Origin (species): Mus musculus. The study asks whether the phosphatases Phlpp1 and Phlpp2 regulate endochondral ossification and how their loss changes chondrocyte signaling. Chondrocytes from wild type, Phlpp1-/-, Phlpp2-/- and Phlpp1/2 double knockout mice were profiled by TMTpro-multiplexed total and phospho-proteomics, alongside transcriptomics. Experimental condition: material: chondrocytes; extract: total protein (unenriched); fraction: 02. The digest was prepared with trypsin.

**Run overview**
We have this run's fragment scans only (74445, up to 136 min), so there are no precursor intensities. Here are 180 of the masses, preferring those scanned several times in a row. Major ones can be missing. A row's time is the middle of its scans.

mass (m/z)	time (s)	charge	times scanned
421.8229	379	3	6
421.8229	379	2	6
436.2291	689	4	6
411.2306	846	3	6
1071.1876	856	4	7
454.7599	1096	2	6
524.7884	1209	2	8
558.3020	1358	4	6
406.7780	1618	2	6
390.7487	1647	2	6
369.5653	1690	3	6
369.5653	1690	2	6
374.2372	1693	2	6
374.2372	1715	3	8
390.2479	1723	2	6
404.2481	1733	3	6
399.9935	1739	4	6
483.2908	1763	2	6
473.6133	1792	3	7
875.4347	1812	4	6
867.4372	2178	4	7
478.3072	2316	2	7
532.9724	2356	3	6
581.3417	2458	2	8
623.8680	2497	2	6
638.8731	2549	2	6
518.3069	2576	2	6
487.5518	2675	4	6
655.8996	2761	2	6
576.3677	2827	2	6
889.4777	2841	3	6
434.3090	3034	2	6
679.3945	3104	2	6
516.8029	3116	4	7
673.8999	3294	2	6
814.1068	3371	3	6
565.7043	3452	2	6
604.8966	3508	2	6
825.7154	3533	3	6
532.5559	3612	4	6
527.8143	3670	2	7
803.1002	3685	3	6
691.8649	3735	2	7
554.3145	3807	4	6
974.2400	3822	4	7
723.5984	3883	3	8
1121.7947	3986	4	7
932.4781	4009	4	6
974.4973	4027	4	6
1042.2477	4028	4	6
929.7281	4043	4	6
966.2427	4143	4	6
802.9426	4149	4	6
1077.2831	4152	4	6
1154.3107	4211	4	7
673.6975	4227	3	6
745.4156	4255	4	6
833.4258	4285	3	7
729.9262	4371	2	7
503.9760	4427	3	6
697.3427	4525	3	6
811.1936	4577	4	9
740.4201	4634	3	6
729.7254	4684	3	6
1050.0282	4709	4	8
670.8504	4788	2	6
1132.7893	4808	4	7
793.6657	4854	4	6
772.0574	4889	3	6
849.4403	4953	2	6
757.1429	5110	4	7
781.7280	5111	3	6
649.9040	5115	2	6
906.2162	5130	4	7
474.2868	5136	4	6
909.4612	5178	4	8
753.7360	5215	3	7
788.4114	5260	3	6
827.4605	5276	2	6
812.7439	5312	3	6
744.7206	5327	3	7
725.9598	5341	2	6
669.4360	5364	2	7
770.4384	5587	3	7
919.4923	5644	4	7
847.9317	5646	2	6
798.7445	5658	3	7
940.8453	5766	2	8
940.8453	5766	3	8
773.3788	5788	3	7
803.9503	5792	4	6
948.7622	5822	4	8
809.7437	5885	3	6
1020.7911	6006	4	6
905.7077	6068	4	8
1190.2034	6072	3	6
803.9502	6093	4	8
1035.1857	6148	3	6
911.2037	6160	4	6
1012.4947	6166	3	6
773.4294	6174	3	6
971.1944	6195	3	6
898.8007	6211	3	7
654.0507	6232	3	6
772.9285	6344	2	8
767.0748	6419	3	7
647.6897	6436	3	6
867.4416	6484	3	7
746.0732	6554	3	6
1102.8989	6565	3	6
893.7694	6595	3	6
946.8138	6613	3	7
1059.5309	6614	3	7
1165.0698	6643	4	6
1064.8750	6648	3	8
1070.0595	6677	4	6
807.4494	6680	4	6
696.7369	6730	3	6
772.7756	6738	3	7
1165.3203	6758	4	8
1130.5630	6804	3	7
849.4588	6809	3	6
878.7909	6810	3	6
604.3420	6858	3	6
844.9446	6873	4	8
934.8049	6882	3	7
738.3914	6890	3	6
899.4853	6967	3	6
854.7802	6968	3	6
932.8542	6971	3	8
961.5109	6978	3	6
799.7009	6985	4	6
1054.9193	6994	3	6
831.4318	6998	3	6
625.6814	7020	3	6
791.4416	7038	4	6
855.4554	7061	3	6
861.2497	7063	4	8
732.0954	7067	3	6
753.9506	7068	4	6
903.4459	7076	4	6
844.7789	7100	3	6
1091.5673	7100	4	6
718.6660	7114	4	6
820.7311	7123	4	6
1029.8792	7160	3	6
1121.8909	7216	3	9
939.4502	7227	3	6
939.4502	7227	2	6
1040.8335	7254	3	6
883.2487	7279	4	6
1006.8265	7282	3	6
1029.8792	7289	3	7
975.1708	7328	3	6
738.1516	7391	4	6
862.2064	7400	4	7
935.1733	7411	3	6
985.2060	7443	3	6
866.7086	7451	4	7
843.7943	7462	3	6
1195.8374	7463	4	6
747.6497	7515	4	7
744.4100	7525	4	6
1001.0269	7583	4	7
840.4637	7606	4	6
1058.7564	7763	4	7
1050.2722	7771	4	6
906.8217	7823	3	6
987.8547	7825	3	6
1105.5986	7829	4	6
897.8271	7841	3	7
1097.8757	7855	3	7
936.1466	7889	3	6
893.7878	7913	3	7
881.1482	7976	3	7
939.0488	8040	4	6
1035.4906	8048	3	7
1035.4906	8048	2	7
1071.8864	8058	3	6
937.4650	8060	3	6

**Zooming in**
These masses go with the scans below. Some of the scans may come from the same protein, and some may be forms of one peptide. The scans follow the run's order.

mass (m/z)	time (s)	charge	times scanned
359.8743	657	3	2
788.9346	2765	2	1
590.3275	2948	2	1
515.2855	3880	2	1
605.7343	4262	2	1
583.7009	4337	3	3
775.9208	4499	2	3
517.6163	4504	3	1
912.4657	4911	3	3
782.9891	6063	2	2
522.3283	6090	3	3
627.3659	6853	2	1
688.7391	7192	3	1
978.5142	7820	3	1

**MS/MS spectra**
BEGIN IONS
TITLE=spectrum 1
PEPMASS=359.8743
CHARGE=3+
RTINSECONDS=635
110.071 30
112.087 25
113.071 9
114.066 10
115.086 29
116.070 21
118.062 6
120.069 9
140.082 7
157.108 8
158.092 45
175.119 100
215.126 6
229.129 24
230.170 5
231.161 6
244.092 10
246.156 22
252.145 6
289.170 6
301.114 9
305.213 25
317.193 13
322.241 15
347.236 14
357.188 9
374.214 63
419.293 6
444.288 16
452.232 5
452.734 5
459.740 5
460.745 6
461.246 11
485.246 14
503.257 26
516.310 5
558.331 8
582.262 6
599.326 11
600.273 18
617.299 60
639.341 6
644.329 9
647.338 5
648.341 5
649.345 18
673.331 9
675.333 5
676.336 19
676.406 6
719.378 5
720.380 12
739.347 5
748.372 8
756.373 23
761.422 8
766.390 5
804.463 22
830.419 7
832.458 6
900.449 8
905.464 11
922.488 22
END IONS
Peptide: [+304.2071]-RNEGAAR
Posterior probability: 99%
From: Eukaryotic translation initiation factor 3 subunit F (Eif3f, Q9DCH4)
Fragment ions: imm R-NH3 = 112.09, y1-H2O = 157.11, y1-NH3 = 158.09, y1 = 175.12, y2-NH3 = 229.13, b1++ = 231.16, int. NE = 244.09, y2 = 246.16, int. NEG = 301.11, tag ion = 305.21, y3 = 317.19, y4-NH3 = 357.19, y4 = 374.21, y5-H2O = 485.25, y5 = 503.26, b2-NH3 = 558.33, y6-NH3 = 600.27, y6 = 617.30, a3 = 676.41, b4 = 761.42, a5 = 804.46, b5 = 832.46

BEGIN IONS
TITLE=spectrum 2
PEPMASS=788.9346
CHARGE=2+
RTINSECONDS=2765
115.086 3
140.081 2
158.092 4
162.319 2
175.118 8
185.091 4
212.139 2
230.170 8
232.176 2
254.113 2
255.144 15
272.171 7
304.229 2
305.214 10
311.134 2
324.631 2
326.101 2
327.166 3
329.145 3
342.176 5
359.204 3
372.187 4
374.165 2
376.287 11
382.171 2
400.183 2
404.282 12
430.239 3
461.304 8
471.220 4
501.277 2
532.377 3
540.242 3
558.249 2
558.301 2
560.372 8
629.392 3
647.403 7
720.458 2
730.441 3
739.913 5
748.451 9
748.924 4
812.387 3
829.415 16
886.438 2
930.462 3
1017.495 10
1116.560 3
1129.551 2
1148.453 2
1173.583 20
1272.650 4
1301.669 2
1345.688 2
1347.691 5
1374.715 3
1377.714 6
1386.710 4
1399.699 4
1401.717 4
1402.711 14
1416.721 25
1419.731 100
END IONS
Peptide: [+304.2071]-VGVSTPSSGAASPR
Posterior probability: 99%
From: SLAIN motif-containing protein 2 (Slain2, Q8CI08)
Fragment ions: y1-NH3 = 158.09, y1 = 175.12, y2-NH3 = 255.14, y2 = 272.17, tag ion = 305.21, int. AASP = 327.17, int. PSSG = 329.15, y3-NH3 = 342.18, y3 = 359.20, a1 = 376.29, int. PSSGA = 400.18, b1 = 404.28, y4 = 430.24, b2 = 461.30, int. PSSGAA = 471.22, y5 = 501.28, a3 = 532.38, y6 = 558.30, b3 = 560.37, b4-H2O = 629.39, b4 = 647.40, a5 = 720.46, b5-H2O = 730.44, b5 = 748.45, y9-NH3 = 812.39, y9 = 829.42, y10 = 930.46, y11 = 1017.50, y12 = 1116.56, y13 = 1173.58

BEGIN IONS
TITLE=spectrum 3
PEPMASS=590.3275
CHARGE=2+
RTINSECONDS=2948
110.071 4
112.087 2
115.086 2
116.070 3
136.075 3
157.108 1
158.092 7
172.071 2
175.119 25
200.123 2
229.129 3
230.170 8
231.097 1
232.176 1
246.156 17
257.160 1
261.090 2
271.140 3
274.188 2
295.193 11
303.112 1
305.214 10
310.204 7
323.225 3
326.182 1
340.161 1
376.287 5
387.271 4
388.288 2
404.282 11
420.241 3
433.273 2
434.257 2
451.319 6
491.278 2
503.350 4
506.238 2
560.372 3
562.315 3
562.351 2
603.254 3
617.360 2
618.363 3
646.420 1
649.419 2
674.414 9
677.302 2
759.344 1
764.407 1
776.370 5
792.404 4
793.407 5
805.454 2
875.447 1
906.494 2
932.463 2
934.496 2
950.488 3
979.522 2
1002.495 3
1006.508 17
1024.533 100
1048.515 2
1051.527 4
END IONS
Peptide: [+304.2071]-VVGNMEAR
Posterior probability: 99%
From: Isoform 2 of E3 ubiquitin-protein ligase AMFR (Amfr, Q9R049-2) (or a close relative)
Fragment ions: imm R-NH3 = 112.09, y1-H2O = 157.11, y1-NH3 = 158.09, y1 = 175.12, y2-NH3 = 229.13, y2 = 246.16, int. VGN = 271.14, int. GNM = 303.11, tag ion = 305.21, a1 = 376.29, b1 = 404.28, b2 = 503.35, y4 = 506.24, b3 = 560.37, y5-NH3 = 603.25, a4 = 646.42, b4 = 674.41, y6 = 677.30, y7-NH3 = 759.34, y7 = 776.37, b5 = 805.45, b6 = 934.50
Further peaks fit a co-eluting peptide: [+304.2071]-GAETELVR (2+, m/z 589.84): y2 = 274.19, y3 = 387.27, b2 = 433.27, b3 = 562.32, y5 = 617.36, b5 = 792.40

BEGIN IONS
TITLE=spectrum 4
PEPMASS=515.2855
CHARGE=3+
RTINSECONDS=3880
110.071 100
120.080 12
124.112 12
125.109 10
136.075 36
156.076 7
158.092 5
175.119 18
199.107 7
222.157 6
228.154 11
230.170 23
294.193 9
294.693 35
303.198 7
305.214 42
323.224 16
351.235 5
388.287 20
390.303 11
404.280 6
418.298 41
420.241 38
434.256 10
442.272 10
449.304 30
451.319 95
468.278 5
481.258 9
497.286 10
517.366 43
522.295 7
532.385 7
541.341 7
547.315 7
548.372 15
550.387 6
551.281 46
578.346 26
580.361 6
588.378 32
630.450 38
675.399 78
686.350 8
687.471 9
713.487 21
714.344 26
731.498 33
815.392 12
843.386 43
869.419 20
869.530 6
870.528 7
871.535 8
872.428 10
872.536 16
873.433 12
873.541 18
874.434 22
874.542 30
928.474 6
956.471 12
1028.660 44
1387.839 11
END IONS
Peptide: [+304.2071]-N[+0.9840]MYELHK[+304.2071]
Posterior probability: 99%
From: Eukaryotic translation initiation factor 3 subunit F (Eif3f, Q9DCH4)
Fragment ions: imm H = 110.07, imm Y = 136.08, y2++ = 294.69, tag ion = 305.21, y3++ = 351.24, b1 = 420.24, y1 = 451.32, y5++ = 497.29, b2 = 551.28, y2 = 588.38, a3 = 686.35, b3 = 714.34, a4 = 815.39, b4 = 843.39, a5 = 928.47, b5 = 956.47

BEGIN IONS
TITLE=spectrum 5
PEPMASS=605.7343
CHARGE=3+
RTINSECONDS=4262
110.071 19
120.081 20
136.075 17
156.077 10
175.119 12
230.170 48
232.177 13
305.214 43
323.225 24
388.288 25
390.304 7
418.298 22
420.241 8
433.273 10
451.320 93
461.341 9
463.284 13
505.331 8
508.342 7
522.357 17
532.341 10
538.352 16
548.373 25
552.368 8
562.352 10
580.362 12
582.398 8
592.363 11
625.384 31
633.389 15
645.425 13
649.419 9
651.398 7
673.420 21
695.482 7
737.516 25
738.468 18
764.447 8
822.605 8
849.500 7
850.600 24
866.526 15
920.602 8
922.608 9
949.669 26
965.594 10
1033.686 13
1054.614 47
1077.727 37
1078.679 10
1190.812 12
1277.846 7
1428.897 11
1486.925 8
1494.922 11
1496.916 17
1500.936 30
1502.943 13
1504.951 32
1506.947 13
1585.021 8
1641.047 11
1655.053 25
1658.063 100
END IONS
Peptide: [+304.2071]-K[+304.2071]LVQLSSK[+304.2071]
Posterior probability: 99%
From: Epidermal growth factor receptor kinase substrate 8-like protein 2 (Eps8l2, Q99K30)
Fragment ions: tag ion = 305.21, y1 = 451.32, y2 = 538.35, y3 = 625.38, b1 = 737.52, y4 = 738.47, a2 = 822.61, y5-NH3 = 849.50, b2 = 850.60, y5 = 866.53, b3 = 949.67, y6 = 965.59, b4 = 1077.73, y7 = 1078.68, b5 = 1190.81, b6 = 1277.85

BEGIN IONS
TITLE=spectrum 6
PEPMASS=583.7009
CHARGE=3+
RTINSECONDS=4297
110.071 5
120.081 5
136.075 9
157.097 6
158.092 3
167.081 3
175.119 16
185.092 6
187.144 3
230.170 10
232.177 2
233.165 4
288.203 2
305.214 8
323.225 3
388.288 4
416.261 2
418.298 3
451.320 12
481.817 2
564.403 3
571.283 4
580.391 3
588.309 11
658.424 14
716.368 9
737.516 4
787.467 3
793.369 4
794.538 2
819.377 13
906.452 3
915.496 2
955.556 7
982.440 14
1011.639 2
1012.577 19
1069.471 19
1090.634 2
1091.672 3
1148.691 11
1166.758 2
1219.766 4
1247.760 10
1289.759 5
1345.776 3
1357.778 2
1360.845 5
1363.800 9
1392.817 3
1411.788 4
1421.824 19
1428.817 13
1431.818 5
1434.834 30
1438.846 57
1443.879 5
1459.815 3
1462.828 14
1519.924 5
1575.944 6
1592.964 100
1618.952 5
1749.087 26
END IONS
Peptide: [+304.2071]-K[+304.2071]GPAEGVLTLR
Posterior probability: 99%
From: Epidermal growth factor receptor kinase substrate 8-like protein 2 (Eps8l2, Q99K30)
Fragment ions: y1-NH3 = 158.09, y1 = 175.12, y2 = 288.20, tag ion = 305.21, b4++ = 481.82, y6 = 658.42, b1 = 737.52, y7 = 787.47, b2 = 794.54, y9 = 955.56, y10 = 1012.58, b5 = 1091.67, b6 = 1148.69, a7 = 1219.77, b7 = 1247.76, b8 = 1360.85, b9-H2O = 1443.88, p = 1749.09

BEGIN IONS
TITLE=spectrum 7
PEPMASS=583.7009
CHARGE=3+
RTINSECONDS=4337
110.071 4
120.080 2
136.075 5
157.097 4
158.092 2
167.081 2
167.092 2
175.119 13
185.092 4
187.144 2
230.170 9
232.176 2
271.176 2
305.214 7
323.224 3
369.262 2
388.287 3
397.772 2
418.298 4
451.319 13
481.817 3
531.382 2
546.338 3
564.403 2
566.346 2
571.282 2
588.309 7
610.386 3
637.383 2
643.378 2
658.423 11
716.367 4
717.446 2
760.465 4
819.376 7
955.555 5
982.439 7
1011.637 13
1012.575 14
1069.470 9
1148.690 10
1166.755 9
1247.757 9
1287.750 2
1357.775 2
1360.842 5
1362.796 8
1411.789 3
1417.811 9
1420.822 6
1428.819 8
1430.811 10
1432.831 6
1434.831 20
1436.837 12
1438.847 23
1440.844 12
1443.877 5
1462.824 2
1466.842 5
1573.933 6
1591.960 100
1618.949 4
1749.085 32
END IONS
Same precursor as scan 6. Shared peaks include that scan's b4++, b6, b7, b8, y1, y6, y9 and y10.
Peptide: [+304.2071]-K[+304.2071]GPAEGVLTLR
Posterior probability: 99%
From: Epidermal growth factor receptor kinase substrate 8-like protein 2 (Eps8l2, Q99K30)
Fragment ions: y1-NH3 = 158.09, y1 = 175.12, y2-NH3 = 271.18, tag ion = 305.21, b1++ = 369.26, b2++ = 397.77, b4++ = 481.82, b5++ = 546.34, y6 = 658.42, y9 = 955.56, y10 = 1012.58, b6 = 1148.69, b7 = 1247.76, b8 = 1360.84, b9-H2O = 1443.88, p = 1749.09

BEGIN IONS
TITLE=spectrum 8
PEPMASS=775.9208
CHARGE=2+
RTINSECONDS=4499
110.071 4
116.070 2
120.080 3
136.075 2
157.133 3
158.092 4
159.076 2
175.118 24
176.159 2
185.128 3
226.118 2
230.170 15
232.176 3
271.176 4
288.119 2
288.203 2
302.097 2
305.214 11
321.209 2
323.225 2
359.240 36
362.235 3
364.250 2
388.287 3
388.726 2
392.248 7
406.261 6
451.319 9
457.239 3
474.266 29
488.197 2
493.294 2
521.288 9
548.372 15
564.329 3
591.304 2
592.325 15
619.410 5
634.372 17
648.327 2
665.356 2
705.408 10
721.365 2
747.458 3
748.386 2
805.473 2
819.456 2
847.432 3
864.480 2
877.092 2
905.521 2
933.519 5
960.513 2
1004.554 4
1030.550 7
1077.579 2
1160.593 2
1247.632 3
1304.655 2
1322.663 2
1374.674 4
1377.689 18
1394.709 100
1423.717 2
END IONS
Peptide: [+304.2071]-SEAIASVDDAIR
Posterior probability: 99%
From: Epidermal growth factor receptor kinase substrate 8-like protein 2 (Eps8l2, Q99K30)
Fragment ions: y1-NH3 = 158.09, y1 = 175.12, y2-NH3 = 271.18, y2 = 288.20, int. DDA = 302.10, tag ion = 305.21, y3 = 359.24, a1 = 364.25, b1 = 392.25, y4-NH3 = 457.24, y4 = 474.27, a2 = 493.29, b2 = 521.29, a3 = 564.33, b3 = 592.33, b4 = 705.41, y10 = 1030.55, b8 = 1077.58

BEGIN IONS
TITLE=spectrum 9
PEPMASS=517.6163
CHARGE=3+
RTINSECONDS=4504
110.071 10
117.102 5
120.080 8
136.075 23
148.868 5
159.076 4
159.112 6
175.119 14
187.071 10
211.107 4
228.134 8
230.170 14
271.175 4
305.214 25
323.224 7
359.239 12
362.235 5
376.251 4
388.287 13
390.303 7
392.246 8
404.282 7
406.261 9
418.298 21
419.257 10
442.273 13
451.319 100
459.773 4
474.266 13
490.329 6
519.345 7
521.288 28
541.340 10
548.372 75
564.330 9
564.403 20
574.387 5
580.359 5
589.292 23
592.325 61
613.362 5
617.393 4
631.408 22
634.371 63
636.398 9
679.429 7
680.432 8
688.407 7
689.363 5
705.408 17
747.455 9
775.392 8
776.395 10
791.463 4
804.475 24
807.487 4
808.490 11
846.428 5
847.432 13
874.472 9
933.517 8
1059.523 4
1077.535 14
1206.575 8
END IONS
Same neutral mass as scan 8, in a different charge state and at about the same time. The peaks in common include scan 8's b1, b2, b3, b4, y1, y3 and y4.
Peptide: [+304.2071]-SEAIASVDDAIR
Posterior probability: 99%
From: Epidermal growth factor receptor kinase substrate 8-like protein 2 (Eps8l2, Q99K30)
Fragment ions: y1 = 175.12, y2-NH3 = 271.18, tag ion = 305.21, y3 = 359.24, b1 = 392.25, y4 = 474.27, b2 = 521.29, a3 = 564.33, y5 = 589.29, b3 = 592.33, b4 = 705.41, y7 = 775.39, y8 = 846.43

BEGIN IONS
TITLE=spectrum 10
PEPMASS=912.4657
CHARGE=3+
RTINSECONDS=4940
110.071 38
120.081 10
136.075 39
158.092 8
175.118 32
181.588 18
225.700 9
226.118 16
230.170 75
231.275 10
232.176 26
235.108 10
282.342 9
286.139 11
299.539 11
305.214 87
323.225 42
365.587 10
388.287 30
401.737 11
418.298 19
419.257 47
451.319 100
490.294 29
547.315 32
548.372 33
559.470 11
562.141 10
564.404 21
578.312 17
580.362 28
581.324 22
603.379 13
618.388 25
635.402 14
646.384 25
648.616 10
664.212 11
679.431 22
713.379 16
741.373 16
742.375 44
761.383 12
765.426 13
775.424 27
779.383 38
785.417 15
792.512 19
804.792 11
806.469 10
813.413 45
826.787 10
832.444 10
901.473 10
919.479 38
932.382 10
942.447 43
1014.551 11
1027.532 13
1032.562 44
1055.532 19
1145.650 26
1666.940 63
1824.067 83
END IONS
Peptide: no reliable match

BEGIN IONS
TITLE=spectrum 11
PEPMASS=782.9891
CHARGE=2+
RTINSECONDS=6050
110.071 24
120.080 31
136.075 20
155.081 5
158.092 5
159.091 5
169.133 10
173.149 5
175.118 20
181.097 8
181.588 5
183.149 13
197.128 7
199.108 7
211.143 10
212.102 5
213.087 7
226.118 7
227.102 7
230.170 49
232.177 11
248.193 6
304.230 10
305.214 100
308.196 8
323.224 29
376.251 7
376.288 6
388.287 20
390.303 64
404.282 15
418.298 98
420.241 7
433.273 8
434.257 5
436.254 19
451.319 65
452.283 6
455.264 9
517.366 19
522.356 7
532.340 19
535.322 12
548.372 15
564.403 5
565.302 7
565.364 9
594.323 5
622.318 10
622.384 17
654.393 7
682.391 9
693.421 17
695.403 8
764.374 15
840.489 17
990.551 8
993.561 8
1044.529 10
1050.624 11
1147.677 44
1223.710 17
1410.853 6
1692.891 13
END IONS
Peptide: [+304.2071]-LPPIFAGNK[+304.2071]
Posterior probability: 99%
From: Epidermal growth factor receptor kinase substrate 8-like protein 2 (Eps8l2, Q99K30)
Fragment ions: imm F = 120.08, tag ion = 305.21, int. PPI = 308.20, a1 = 390.30, b1 = 418.30, y1 = 451.32, int. PPIF = 455.26, y2 = 565.36, y3 = 622.38, y4 = 693.42, y5 = 840.49, y7 = 1050.62, y8 = 1147.68

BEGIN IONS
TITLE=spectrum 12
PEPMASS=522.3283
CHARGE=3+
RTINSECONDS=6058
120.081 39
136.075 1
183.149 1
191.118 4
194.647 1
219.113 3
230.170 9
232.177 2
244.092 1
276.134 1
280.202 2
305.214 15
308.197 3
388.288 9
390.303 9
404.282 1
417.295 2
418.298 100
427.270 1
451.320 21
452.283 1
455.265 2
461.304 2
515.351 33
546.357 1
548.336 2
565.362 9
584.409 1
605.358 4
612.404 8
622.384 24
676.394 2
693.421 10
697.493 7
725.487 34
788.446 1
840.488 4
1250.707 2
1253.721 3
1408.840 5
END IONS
The same neutral mass as scan 11, at another charge and at about the same time. The peaks in common include scan 11's b1, y1, y2, y3, y4 and y5.
Peptide: [+304.2071]-LPPIFAGNK[+304.2071]
Posterior probability: 99%
From: Epidermal growth factor receptor kinase substrate 8-like protein 2 (Eps8l2, Q99K30)
Fragment ions: imm F = 120.08, int. FA-CO = 191.12, int. FA = 219.11, int. FAG = 276.13, tag ion = 305.21, int. PPI = 308.20, a1 = 390.30, b1 = 418.30, y1 = 451.32, int. PPIF = 455.27, b2 = 515.35, y2-NH3 = 548.34, y2 = 565.36, a3 = 584.41, y3-NH3 = 605.36, b3 = 612.40, y3 = 622.38, y4-NH3 = 676.39, y4 = 693.42, a4 = 697.49, b4 = 725.49, y5 = 840.49

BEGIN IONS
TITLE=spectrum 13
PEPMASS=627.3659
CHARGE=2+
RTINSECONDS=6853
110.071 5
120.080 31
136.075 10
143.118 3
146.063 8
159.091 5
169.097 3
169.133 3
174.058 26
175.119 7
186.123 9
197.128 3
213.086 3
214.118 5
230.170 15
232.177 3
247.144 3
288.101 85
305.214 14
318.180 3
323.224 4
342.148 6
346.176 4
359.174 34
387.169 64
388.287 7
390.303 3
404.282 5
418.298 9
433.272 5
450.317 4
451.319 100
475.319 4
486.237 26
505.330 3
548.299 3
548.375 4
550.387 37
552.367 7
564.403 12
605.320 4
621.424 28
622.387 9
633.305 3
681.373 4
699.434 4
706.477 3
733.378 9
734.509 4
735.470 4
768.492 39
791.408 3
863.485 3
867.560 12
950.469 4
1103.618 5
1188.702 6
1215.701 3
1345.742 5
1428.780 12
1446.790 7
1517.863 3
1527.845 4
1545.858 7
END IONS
Peptide: [+42.0106]-MNVVFAVK[+304.2071]
Posterior probability: 99%
From: Vacuolar protein sorting-associated protein 45 (Vps45, P97390)
Fragment ions: imm F = 120.08, a1 = 146.06, b1 = 174.06, int. NV-CO = 186.12, int. NV = 214.12, int. VF = 247.14, b2 = 288.10, tag ion = 305.21, int. VFA = 318.18, a3 = 359.17, b3 = 387.17, y1 = 451.32, b4 = 486.24, y2 = 550.39, y3 = 621.42, b5 = 633.31, y4 = 768.49, y5 = 867.56

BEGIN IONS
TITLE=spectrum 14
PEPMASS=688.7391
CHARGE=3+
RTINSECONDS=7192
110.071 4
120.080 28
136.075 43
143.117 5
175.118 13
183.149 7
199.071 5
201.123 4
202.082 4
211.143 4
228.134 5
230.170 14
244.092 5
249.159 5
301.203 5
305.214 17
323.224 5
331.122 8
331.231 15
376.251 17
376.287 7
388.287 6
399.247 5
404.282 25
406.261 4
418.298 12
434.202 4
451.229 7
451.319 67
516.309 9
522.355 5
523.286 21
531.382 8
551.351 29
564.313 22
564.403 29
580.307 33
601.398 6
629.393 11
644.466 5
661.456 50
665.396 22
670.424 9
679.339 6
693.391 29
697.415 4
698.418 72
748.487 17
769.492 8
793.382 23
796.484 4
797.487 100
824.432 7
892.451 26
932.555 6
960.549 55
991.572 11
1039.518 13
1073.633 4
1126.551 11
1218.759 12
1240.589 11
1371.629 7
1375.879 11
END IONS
Peptide: [+304.2071]-VFFVYIGGESPLK[+304.2071]
Posterior probability: 99%
From: Protein disulfide-isomerase TMX3 (Tmx3, Q8BXZ1)
Fragment ions: imm F = 120.08, imm Y = 136.08, int. PL-CO = 183.15, int. PL = 211.14, int. IGG = 228.13, int. GGE = 244.09, tag ion = 305.21, int. GGES = 331.12, y3++ = 331.23, a1 = 376.29, b1 = 404.28, y1 = 451.32, b2 = 551.35, y2 = 564.40, y3 = 661.46, a3 = 670.42, b3 = 698.42, y4 = 748.49, a4 = 769.49, b4 = 797.49, a5 = 932.56, b5 = 960.55, y7 = 991.57, b6 = 1073.63

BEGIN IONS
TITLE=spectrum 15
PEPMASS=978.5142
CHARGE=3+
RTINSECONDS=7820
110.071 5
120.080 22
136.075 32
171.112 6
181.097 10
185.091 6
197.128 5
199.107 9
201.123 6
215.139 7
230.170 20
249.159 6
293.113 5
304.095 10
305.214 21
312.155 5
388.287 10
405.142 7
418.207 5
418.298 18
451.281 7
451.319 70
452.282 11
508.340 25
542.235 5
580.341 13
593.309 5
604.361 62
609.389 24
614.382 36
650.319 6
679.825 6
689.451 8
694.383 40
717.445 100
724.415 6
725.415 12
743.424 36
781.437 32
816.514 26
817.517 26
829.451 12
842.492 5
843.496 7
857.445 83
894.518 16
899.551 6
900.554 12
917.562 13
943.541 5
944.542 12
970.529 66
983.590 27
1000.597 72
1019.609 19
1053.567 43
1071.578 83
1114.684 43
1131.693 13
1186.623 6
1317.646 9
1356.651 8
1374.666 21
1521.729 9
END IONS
Peptide: [+304.2071]-FQNYLTMDGFLLYELGDTGK[+304.2071]
Posterior probability: 99%
From: Protein disulfide-isomerase TMX3 (Tmx3, Q8BXZ1)
Fragment ions: imm F = 120.08, imm Y = 136.08, int. LG = 171.11, int. LT-H2O = 197.13, int. LT = 215.14, int. YE = 293.11, int. MDG = 304.10, tag ion = 305.21, int. TMDG = 405.14, y1 = 451.32, b1 = 452.28, y2 = 508.34, b2 = 580.34, y3 = 609.39, b3 = 694.38, y4 = 724.42, y5 = 781.44, a4 = 829.45, b4 = 857.45, y6 = 894.52, b5 = 970.53, b6-H2O = 1053.57, b6 = 1071.58, y8 = 1186.62, b8 = 1317.65, b9-H2O = 1356.65, b9 = 1374.67, b10 = 1521.73
Further peaks fit a co-eluting peptide: [+304.2071]-LGEIVTTIPTIGFNVETVEYK[+304.2071] (3+, m/z 977.89): b3 = 604.36, y2 = 614.38, b4 = 717.45, y3 = 743.42, b5 = 816.51, y4 = 842.49, b6 = 917.56, y5 = 943.54, b8 = 1131.69

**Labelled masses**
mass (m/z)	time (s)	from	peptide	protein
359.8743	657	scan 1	[+304.2071]-RNEGAAR	Eif3f
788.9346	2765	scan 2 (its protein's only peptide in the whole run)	[+304.2071]-VGVSTPSSGAASPR	Slain2 (rests on one peptide)
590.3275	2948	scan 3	[+304.2071]-VVGNMEAR	Amfr (or a close relative)
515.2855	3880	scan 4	[+304.2071]-N[+0.9840]MYELHK[+304.2071]	Eif3f
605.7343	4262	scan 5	[+304.2071]-K[+304.2071]LVQLSSK[+304.2071]	Eps8l2
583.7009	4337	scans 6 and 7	[+304.2071]-K[+304.2071]GPAEGVLTLR	Eps8l2
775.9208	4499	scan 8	[+304.2071]-SEAIASVDDAIR	Eps8l2
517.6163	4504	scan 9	[+304.2071]-SEAIASVDDAIR	Eps8l2
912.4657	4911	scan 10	not assigned	-
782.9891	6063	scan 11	[+304.2071]-LPPIFAGNK[+304.2071]	Eps8l2
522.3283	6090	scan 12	[+304.2071]-LPPIFAGNK[+304.2071]	Eps8l2
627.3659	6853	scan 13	[+42.0106]-MNVVFAVK[+304.2071]	Vps45
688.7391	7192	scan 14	[+304.2071]-VFFVYIGGESPLK[+304.2071]	Tmx3
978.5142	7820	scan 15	[+304.2071]-FQNYLTMDGFLLYELGDTGK[+304.2071]	Tmx3

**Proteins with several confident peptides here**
- Scans 1 and 4: 2 peptides of Eukaryotic translation initiation factor 3 subunit F (Eif3f, Q9DCH4). These scans cover residues 113-119 and 159-165 of its 361 residues.
- Scans 5, 6, 7, 8, 9, 11 and 12: 4 peptides of Epidermal growth factor receptor kinase substrate 8-like protein 2 (Eps8l2, Q99K30). These scans cover residues 65-84, 298-308 and 578-586 of its 729 residues.
- Scans 14 and 15: 2 peptides of Protein disulfide-isomerase TMX3 (Tmx3, Q8BXZ1). These scans cover residues 155-167 and 231-250 of its 456 residues.